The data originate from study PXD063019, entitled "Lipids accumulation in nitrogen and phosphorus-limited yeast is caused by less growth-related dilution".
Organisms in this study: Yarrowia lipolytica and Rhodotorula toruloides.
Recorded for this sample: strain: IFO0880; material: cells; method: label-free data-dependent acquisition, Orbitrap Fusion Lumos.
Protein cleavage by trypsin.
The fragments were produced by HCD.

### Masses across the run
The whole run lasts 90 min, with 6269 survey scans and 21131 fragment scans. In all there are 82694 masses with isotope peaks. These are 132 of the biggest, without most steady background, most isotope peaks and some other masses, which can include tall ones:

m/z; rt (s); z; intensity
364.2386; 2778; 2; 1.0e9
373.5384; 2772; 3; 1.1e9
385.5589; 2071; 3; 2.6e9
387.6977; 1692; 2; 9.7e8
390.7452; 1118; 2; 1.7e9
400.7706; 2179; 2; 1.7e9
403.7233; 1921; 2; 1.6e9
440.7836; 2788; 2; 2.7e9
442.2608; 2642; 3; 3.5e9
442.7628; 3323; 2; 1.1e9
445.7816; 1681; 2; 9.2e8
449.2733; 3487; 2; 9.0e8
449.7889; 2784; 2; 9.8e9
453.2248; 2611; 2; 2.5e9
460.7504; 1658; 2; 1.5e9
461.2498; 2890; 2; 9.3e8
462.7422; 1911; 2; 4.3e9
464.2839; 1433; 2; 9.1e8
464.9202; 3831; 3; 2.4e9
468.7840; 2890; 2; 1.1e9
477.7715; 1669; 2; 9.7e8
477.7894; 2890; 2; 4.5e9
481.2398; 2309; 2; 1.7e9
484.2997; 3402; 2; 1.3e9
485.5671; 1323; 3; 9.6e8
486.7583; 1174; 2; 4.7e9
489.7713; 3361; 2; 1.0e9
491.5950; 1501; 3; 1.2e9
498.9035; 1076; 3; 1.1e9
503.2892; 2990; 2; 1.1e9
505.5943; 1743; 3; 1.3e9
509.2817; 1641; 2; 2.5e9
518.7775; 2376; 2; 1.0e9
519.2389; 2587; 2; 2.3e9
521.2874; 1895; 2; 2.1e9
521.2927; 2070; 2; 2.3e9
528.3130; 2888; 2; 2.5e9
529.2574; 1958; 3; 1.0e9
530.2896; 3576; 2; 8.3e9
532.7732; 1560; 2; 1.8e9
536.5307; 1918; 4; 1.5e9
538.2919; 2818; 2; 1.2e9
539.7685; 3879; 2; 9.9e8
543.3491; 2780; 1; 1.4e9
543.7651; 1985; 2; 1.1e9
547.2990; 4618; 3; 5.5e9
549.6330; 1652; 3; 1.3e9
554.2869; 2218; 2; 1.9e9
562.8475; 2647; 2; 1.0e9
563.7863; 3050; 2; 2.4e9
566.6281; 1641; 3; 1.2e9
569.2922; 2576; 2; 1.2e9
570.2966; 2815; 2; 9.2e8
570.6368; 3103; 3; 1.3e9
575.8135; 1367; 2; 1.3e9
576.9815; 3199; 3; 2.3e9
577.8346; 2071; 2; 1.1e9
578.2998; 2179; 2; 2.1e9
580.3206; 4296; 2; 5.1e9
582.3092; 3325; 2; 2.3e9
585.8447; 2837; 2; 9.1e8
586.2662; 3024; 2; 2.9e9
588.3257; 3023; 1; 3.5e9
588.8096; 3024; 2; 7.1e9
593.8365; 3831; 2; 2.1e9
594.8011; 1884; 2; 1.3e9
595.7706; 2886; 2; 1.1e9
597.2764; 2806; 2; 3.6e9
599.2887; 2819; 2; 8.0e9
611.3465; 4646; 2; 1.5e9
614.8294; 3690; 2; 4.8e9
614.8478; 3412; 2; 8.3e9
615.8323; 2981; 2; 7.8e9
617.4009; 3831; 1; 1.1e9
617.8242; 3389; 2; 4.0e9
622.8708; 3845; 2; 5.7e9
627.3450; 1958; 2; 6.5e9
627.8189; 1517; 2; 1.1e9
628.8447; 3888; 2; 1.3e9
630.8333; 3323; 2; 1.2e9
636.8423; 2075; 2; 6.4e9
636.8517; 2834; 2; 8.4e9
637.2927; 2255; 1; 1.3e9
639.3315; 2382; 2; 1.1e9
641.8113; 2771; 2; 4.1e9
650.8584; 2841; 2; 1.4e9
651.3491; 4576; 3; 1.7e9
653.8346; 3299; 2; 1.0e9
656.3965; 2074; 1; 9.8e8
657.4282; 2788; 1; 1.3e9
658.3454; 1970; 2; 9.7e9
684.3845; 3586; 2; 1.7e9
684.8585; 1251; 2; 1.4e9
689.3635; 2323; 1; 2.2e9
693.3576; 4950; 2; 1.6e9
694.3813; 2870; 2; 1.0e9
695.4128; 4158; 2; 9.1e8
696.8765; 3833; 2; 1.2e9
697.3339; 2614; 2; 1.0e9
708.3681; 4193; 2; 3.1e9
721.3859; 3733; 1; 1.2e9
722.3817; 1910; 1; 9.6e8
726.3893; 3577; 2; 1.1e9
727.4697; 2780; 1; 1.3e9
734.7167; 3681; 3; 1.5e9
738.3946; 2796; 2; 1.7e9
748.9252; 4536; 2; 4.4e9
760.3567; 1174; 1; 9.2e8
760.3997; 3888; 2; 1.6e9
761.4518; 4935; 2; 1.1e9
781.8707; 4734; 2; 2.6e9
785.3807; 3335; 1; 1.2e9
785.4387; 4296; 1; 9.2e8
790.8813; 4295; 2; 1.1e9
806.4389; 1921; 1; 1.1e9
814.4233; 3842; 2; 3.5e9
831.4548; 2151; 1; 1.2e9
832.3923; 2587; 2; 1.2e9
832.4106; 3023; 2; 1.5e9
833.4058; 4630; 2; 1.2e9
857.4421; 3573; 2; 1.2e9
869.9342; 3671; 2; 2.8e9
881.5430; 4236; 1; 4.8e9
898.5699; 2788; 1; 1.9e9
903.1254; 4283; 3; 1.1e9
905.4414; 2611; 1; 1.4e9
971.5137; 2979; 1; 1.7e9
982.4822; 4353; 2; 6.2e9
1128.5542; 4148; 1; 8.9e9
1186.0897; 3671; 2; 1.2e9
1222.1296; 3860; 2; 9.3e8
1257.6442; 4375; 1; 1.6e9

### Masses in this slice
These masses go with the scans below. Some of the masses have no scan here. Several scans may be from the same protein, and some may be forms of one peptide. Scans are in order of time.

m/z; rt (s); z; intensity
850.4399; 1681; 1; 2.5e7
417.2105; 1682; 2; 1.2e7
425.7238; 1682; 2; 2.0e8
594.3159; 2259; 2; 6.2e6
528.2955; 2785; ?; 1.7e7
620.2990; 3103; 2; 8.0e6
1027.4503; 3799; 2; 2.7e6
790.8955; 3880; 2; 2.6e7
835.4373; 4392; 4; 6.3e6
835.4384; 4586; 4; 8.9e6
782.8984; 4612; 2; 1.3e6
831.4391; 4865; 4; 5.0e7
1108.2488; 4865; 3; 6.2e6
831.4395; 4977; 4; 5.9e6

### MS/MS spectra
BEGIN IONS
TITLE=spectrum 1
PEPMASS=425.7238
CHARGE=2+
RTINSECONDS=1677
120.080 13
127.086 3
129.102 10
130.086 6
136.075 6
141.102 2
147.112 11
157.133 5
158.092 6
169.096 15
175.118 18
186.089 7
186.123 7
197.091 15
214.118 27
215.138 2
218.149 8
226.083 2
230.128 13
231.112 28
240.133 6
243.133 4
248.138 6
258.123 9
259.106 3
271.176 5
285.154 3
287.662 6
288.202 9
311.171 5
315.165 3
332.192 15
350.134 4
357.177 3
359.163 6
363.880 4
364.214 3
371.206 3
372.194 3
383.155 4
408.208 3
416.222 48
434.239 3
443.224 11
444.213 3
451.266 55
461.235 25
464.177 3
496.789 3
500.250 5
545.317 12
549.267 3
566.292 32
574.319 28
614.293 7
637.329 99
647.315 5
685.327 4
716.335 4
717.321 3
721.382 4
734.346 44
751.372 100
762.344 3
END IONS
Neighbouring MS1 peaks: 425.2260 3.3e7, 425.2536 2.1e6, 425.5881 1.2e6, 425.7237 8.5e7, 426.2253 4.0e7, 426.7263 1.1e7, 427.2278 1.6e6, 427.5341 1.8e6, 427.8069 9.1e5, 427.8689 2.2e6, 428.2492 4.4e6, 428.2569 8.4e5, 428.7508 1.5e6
Identified fragments: y1 +R = 175.118; y2 +I = 288.202; y3 +Y = 451.266; y4 +D = 566.292; y5 +A = 637.329; y6 +N = 751.372; b2 +VN = 214.118; b3 +A = 285.154; y1-NH3 = 158.092; y2-NH3 = 271.176; y3-NH3 = 434.239; y4-NH3 = 549.267; y6-NH3 = 734.346; b2-NH3 = 197.091; b4-NH3 = 383.155; a2 = 186.123; NA internal = 186.089; ADY internal = 350.134; NADY internal = 464.177; imm Y = 136.075
Interpretation: VNADYIR [firm, 99%]
Protein: Acetyl-CoA carboxylase (FGENESH: predicted gene_1.238, A0A0K3C6V6)

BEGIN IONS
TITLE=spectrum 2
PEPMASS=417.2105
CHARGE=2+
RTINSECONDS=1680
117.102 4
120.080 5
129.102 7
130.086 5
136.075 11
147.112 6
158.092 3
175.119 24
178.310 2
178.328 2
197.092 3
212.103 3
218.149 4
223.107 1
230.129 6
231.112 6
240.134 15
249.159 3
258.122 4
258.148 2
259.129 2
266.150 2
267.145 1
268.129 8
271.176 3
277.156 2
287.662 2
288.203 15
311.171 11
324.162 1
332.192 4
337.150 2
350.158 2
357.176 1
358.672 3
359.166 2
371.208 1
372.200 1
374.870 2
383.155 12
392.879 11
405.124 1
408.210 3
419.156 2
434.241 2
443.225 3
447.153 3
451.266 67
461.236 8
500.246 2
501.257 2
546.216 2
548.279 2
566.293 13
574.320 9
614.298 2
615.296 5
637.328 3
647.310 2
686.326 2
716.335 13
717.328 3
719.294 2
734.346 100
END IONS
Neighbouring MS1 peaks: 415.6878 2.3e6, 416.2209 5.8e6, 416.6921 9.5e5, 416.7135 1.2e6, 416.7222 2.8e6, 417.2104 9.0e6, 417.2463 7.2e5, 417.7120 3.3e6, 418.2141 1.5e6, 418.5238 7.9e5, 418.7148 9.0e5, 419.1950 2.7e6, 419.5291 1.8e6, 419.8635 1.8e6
Compared with scan 1, this peptide measures about 17.03 Da lighter. Shared peaks include scan 1's y1, y2, y3, y4 and y5. Moved by the same mass: scan 1's b2 to 197.092, b3 to 268.129, y6 to 734.346.
Identified fragments: y1 +R = 175.119; y2 +I = 288.203; y3 +Y = 451.266; y4 +D = 566.293; y5 +A = 637.328; y6 +N[-17.0265] = 734.346; b2 +VN[-17.0265] = 197.092; b3 +A = 268.129; b4 +D = 383.155; b5 +Y = 546.216; y1-NH3 = 158.092; y2-NH3 = 271.176; y3-NH3 = 434.241; y4-H2O = 548.279; y6-H2O = 716.335; y6-H2O(2+) = 358.672; y6-NH3(2+) = 359.166; a3 = 240.134; p-H2O(2+) = 408.210; YI-CO internal = 249.159; YI internal = 277.156; N[-17.0265]ADY internal = 447.153; imm Y = 136.075
Interpretation: VN[-17.0265]ADYIR [fair, 75%]
Protein: Acetyl-CoA carboxylase (FGENESH: predicted gene_1.238, A0A0K3C6V6), if the peptide is right

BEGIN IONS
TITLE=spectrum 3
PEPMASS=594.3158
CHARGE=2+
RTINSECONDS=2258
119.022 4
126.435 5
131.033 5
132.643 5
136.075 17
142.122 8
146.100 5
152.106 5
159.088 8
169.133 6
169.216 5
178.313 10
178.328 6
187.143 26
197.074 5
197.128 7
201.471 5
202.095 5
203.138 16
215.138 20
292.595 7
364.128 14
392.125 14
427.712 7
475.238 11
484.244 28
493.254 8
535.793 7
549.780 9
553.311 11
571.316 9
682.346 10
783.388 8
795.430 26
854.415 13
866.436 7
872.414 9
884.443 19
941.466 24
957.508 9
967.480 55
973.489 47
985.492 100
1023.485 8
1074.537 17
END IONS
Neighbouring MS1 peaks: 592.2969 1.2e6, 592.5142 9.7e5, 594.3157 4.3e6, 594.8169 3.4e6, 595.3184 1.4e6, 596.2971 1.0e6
Identified fragments: y2 +LA = 203.138; y9 = 973.489; y10 +T = 1074.537; b2 +LT = 215.138; b5 +AER = 571.316; b7 +PD = 783.388; b8 +T = 884.443; b9 +T = 985.492; b2-H2O = 197.128; b5-H2O = 553.311; b8-H2O = 866.436; b9-H2O = 967.480; b9-H2O(2+) = 484.244; a2 = 187.143
Interpretation: LTAERPDTTLA [firm, 99%]
Protein: Acetyl-CoA carboxylase (FGENESH: predicted gene_1.238, A0A0K3C6V6)

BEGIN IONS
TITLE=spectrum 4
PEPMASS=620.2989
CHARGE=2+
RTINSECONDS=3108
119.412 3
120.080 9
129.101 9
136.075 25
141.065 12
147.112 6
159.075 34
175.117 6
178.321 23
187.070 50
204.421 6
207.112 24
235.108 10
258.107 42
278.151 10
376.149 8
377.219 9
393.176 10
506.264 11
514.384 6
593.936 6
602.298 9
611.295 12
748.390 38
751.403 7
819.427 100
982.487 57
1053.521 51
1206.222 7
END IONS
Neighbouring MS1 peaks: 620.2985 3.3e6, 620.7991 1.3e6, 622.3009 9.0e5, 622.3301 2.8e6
Identified fragments: y1 +K = 147.112; y2 +M = 278.151; y3 +V = 377.219; y4 +E = 506.264; y6 +EI = 748.390; y7 +A = 819.427; y8 +Y = 982.487; y9 +A = 1053.521; b2 +GE = 187.070; b3 +A = 258.107; y1-H2O = 129.101; a2 = 159.075; p-H2O(2+) = 611.295; AY-CO internal = 207.112; AY internal = 235.108; imm Y = 136.075
Interpretation: GEAYAEIEVMK [firm, 99%]
Protein: Acetyl-CoA carboxylase (FGENESH: predicted gene_1.238, A0A0K3C6V6)

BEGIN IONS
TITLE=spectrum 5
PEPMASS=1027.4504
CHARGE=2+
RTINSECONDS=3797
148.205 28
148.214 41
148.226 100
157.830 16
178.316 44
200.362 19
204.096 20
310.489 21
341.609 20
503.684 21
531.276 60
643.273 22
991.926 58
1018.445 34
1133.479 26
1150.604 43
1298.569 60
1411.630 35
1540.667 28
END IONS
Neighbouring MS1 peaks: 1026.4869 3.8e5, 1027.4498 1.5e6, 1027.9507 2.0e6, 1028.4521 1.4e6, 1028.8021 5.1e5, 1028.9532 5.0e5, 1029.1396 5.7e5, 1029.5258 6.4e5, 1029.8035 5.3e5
Identified fragments: y5 = 531.276; y11 = 1298.569; y12 +I = 1411.630; y13 +E = 1540.667; y18(2+) = 991.926; b7 = 643.273; b10 +IDF = 1018.445; b11 +D = 1133.479
Interpretation: APNGSSEIDFDFENPESAK [good, 90%]
Protein: Acetyl-CoA carboxylase (FGENESH: predicted gene_1.238, A0A0K3C6V6)

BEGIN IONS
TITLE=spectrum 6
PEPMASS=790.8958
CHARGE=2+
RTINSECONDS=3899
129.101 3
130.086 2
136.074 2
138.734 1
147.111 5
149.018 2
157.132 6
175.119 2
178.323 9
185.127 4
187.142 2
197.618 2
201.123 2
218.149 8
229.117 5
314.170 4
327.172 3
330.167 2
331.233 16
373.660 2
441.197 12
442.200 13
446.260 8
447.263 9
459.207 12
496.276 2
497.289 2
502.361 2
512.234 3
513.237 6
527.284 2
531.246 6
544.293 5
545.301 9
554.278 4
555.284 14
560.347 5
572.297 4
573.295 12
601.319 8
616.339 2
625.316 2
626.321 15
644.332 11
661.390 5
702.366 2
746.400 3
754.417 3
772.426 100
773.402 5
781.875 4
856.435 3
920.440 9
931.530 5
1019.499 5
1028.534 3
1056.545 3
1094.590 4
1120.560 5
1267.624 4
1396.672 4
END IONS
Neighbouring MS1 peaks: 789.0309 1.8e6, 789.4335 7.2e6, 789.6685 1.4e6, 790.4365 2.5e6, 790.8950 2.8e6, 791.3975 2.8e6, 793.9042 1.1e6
Identified fragments: y1 +K = 147.111; y5 = 601.319; y6 +T = 702.366; y7 +A = 773.402; y8 +M[+15.9949] = 920.440; y9 +V = 1019.499; y10 +T = 1120.560; y11 +F = 1267.624; y12 +E = 1396.672; b2 +AI = 185.127; b3 +E = 314.170; y1-H2O = 129.101; y1-NH3 = 130.086; y8-CH4SO = 856.435; y11-H2O(2+) = 625.316; a2 = 157.132
Interpretation: AIEFTVM[+15.9949]ATPEDLK [firm, 99%]
Protein: Acetyl-CoA carboxylase (FGENESH: predicted gene_1.238, A0A0K3C6V6)

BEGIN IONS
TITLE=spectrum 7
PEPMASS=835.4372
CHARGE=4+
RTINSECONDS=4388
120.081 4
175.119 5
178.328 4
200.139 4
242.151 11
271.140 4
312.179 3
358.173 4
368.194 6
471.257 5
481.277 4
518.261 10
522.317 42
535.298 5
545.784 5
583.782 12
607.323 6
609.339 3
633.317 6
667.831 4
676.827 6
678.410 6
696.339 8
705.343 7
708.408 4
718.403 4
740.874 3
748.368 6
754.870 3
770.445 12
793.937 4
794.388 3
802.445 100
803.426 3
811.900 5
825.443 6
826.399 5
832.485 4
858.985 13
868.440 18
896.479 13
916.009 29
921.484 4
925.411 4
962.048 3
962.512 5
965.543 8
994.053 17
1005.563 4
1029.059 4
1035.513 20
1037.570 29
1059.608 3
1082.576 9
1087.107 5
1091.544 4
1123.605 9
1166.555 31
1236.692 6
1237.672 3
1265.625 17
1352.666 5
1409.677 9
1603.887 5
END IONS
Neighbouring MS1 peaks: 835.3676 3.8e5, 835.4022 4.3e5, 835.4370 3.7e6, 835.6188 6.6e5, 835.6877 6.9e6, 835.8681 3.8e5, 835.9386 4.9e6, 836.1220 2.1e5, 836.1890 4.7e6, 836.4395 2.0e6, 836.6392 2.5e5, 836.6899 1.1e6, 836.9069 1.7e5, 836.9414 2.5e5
Identified fragments: y1 +R = 175.119; y2 +H = 312.179; y4 +PL = 522.317; y6 +GV = 678.410; y7 +M[+15.9949] = 825.443; y8 +A = 896.479; y10 +QV = 1123.605; y11 +L = 1236.692; y13(2+) +AQ = 718.403; y15 +PA = 1603.887; y15(2+) = 802.445; y15(3+) = 535.298; y16(2+) +L = 858.985; y17(2+) +N = 916.009; y18(2+) +V = 965.543; y19(2+) +G = 994.053; y20(2+) +S = 1037.570; y21(2+) +V = 1087.107; b2 +LQ = 242.151; b5 +VEH = 607.323; b9 = 1035.513; b9(2+) = 518.261; b10 +M = 1166.555; b10(2+) = 583.782; b11 +V = 1265.625; b11(2+) = 633.317; b12 +S = 1352.666; b12(2+) = 676.827; b13 +G = 1409.677; b13(2+) = 705.343; b14(2+) +V = 754.870; b15(2+) +N = 811.900; b16(2+) +L = 868.440; y8-CH4SO = 832.485; y10-CH4SO = 1059.608; y15-CH4SO(2+) = 770.445; y15-NH3(2+) = 793.937; y19-CH4SO(2+) = 962.048; y20-CH4SO(2+) = 1005.563; y20-NH3(2+) = 1029.059; b12-H2O(2+) = 667.831; b13-H2O(2+) = 696.339; GVN internal = 271.140; SGVN internal = 358.173; PAAQ internal = 368.194; PAAQL internal = 481.277; PAAQLQ internal = 609.339
Interpretation: LQVEHPTTEMVSGVNLPAAQLQVAM[+15.9949]GVPLHR [firm, 99%]
Protein: Acetyl-CoA carboxylase (FGENESH: predicted gene_1.238, A0A0K3C6V6)

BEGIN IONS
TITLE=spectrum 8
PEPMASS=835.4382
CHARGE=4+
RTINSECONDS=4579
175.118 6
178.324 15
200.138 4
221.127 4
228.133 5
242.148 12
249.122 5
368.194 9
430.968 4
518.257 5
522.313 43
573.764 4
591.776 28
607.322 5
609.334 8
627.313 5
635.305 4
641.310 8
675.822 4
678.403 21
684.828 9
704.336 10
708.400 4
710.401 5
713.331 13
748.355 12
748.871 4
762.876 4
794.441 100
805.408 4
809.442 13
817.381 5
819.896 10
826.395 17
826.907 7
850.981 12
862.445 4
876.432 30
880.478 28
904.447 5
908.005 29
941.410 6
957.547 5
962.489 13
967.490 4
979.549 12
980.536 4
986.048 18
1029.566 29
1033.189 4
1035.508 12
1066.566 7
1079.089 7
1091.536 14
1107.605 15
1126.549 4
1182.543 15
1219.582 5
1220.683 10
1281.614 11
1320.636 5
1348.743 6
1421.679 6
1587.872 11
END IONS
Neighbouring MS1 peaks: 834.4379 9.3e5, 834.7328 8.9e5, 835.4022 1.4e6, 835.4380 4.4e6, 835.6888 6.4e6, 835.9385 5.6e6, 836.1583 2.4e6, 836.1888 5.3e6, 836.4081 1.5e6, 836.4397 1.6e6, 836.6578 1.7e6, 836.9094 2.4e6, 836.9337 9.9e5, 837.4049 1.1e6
Same precursor as scan 7, but 3 min later. A modification may sit on another residue here, which would move the fragments between the two sites. Shared peaks include scan 7's b2, b5, b9, b9(2+), y1, y4 and y6.
Identified fragments: y1 +R = 175.118; y4 +PLH = 522.313; y6 +GV = 678.403; y7 +M = 809.442; y8 +A = 880.478; y9 +V = 979.549; y10 +Q = 1107.605; y11 +L = 1220.683; y12 +Q = 1348.743; y13(2+) +A = 710.401; y15 +PA = 1587.872; y15(2+) = 794.441; y16(2+) +L = 850.981; y17(2+) +N = 908.005; y18(2+) +V = 957.547; y19(2+) +G = 986.048; y20(2+) +S = 1029.566; y21(2+) +V = 1079.089; y29(3+) = 1033.189; b2 +LQ = 242.148; b5 +VEH = 607.322; b9 = 1035.508; b9(2+) = 518.257; b10 +M[+15.9949] = 1182.543; b10(2+) = 591.776; b11 +V = 1281.614; b11(2+) = 641.310; b12(2+) +S = 684.828; b13(2+) +G = 713.331; b14(2+) +V = 762.876; b15(2+) +N = 819.896; b16(2+) +L = 876.432; b12-H2O(2+) = 675.822; b13-H2O(2+) = 704.336; QV-CO internal = 200.138; QV internal = 228.133; PAAQ internal = 368.194; PAAQLQ internal = 609.334
Interpretation: LQVEHPTTEM[+15.9949]VSGVNLPAAQLQVAMGVPLHR [firm, 99%]
Protein: Acetyl-CoA carboxylase (FGENESH: predicted gene_1.238, A0A0K3C6V6)

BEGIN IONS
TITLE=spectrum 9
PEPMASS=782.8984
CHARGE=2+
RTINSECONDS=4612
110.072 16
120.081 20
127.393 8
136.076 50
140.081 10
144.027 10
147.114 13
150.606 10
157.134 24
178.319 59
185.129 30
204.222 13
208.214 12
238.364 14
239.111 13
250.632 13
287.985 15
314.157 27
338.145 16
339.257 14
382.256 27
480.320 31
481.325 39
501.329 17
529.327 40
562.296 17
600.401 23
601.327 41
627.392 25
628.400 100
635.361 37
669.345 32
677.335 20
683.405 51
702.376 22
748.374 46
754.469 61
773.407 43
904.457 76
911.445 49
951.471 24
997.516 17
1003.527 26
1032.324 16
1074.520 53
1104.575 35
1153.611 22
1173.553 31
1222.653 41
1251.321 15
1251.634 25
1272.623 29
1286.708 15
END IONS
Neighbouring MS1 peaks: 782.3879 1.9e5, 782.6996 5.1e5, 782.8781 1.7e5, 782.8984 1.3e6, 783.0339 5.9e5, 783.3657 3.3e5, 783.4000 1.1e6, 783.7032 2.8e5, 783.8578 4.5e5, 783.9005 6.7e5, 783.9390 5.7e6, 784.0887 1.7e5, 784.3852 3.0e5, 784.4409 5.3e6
Relative to scan 6, the neutral mass is about 15.99 Da lighter. Recurring here: that scan's b2, y1, y5, y6 and y7. Shifted by that mass: that scan's y8 to 904.457, y9 to 1003.527, y10 to 1104.575, y11 to 1251.634.
Identified fragments: y1 +K = 147.114; y5 = 601.327; y6 +T = 702.376; y7 +A = 773.407; y8 +M = 904.457; y9 +V = 1003.527; y10 +T = 1104.575; y11 +F = 1251.634; b2 +AI = 185.129; b5 +EFT = 562.296; a2 = 157.134; imm F = 120.081
Interpretation: AIEFTVMATPEDLK [firm, 99%]
Protein: Acetyl-CoA carboxylase (FGENESH: predicted gene_1.238, A0A0K3C6V6)

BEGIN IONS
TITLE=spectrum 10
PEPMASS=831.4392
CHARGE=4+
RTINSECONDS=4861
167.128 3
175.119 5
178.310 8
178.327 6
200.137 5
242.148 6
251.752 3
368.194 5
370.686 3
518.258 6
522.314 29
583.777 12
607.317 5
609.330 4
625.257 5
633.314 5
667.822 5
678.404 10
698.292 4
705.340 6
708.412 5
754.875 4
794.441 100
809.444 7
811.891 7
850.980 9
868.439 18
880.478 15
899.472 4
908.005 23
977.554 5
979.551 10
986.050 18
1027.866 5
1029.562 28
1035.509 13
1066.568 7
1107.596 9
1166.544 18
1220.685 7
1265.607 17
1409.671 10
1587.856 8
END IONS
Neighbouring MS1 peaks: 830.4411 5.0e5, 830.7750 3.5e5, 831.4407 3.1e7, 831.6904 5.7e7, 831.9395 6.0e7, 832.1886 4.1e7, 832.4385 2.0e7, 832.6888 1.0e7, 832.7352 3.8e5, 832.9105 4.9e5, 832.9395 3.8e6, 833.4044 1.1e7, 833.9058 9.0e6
Against scan 7, the neutral mass is about 15.99 Da lighter. Shared peaks include that scan's b13, b13(2+), b14(2+), b15(2+), b16(2+), y1, y4 and y6. Moved by the same mass, divided by the ion's charge: that scan's y7 to 809.444, y8 to 880.478, y10 to 1107.596, y11 to 1220.685, y15(2+) to 794.441.
Identified fragments: y1 +R = 175.119; y4 +PLH = 522.314; y6 +GV = 678.404; y7 +M = 809.444; y8 +A = 880.478; y9 +V = 979.551; y10 +Q = 1107.596; y11 +L = 1220.685; y15 = 1587.856; y15(2+) = 794.441; y16(2+) +L = 850.980; y17(2+) +N = 908.005; y19(2+) +GV = 986.050; y20(2+) +S = 1029.562; y29(3+) = 1027.866; b2 +LQ = 242.148; b5 +VEH = 607.317; b9 = 1035.509; b9(2+) = 518.258; b10 +M = 1166.544; b10(2+) = 583.777; b11 +V = 1265.607; b11(2+) = 633.314; b13 +SG = 1409.671; b13(2+) = 705.340; b14(2+) +V = 754.875; b15(2+) +N = 811.891; b16(2+) +L = 868.439; b12-H2O(2+) = 667.822; PAAQ internal = 368.194; PAAQLQ internal = 609.330
Interpretation: LQVEHPTTEMVSGVNLPAAQLQVAMGVPLHR [firm, 99%]
Protein: Acetyl-CoA carboxylase (FGENESH: predicted gene_1.238, A0A0K3C6V6)

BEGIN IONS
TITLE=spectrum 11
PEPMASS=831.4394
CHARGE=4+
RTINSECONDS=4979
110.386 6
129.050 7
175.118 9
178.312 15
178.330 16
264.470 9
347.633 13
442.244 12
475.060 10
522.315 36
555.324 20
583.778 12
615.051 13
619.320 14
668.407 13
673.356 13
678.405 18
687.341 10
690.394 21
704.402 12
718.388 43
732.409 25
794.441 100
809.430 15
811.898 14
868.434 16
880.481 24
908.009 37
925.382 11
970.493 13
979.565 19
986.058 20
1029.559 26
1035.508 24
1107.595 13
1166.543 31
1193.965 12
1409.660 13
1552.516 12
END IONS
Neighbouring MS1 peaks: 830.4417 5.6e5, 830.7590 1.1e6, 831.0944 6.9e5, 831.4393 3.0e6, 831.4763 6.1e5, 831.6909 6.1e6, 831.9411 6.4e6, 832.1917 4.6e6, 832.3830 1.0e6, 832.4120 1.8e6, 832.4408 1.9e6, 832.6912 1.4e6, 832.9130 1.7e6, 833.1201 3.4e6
The same precursor as scan 10, but 2 min later. The peaks in common include that scan's y7, y8, y9, y10, y15(2+), y17(2+), y19(2+) and y20(2+).
Identified fragments: y1 +R = 175.118; y4 +PLH = 522.315; y6 +GV = 678.405; y7 +M = 809.430; y8 +A = 880.481; y9 +V = 979.565; y10 +Q = 1107.595; y15(2+) = 794.441; y17(2+) +NL = 908.009; y19(2+) +GV = 986.058; y20(2+) +S = 1029.559; b9 = 1035.508; b10 +M = 1166.543; b10(2+) = 583.778; b13 +VSG = 1409.660; b15(2+) +VN = 811.898; b16(2+) +L = 868.434; b6-NH3 = 687.341
Interpretation: LQVEHPTTEMVSGVNLPAAQLQVAMGVPLHR [firm, 99%]
Protein: Acetyl-CoA carboxylase (FGENESH: predicted gene_1.238, A0A0K3C6V6)

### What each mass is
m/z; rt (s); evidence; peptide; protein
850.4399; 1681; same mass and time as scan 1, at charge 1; VNADYIR; Acetyl-CoA carboxylase (A0A0K3C6V6)
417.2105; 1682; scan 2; VN[-17.0265]ADYIR (uncertain); Acetyl-CoA carboxylase (A0A0K3C6V6), if the peptide is right
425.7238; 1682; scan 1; VNADYIR; Acetyl-CoA carboxylase (A0A0K3C6V6)
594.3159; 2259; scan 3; LTAERPDTTLA; Acetyl-CoA carboxylase (A0A0K3C6V6)
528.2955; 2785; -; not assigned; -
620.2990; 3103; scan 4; GEAYAEIEVMK; Acetyl-CoA carboxylase (A0A0K3C6V6)
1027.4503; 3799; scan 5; APNGSSEIDFDFENPESAK; Acetyl-CoA carboxylase (A0A0K3C6V6)
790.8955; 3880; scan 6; AIEFTVM[+15.9949]ATPEDLK; Acetyl-CoA carboxylase (A0A0K3C6V6)
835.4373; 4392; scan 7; LQVEHPTTEMVSGVNLPAAQLQVAM[+15.9949]GVPLHR; Acetyl-CoA carboxylase (A0A0K3C6V6)
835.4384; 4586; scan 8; LQVEHPTTEM[+15.9949]VSGVNLPAAQLQVAMGVPLHR; Acetyl-CoA carboxylase (A0A0K3C6V6)
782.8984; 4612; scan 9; AIEFTVMATPEDLK; Acetyl-CoA carboxylase (A0A0K3C6V6)
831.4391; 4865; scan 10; LQVEHPTTEMVSGVNLPAAQLQVAMGVPLHR; Acetyl-CoA carboxylase (A0A0K3C6V6)
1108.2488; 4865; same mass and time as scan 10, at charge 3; LQVEHPTTEMVSGVNLPAAQLQVAMGVPLHR; Acetyl-CoA carboxylase (A0A0K3C6V6)
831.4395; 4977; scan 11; LQVEHPTTEMVSGVNLPAAQLQVAMGVPLHR; Acetyl-CoA carboxylase (A0A0K3C6V6)

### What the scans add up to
- Scans 1, 3, 4, 5, 6, 7, 8, 9, 10 and 11: 6 peptides of Acetyl-CoA carboxylase (FGENESH: predicted gene_1.238, A0A0K3C6V6). These scans cover residues 92-112, 384-414, 425-443, 570-580 and 725-735 of its 2233 residues. Scan 2 may belong here too.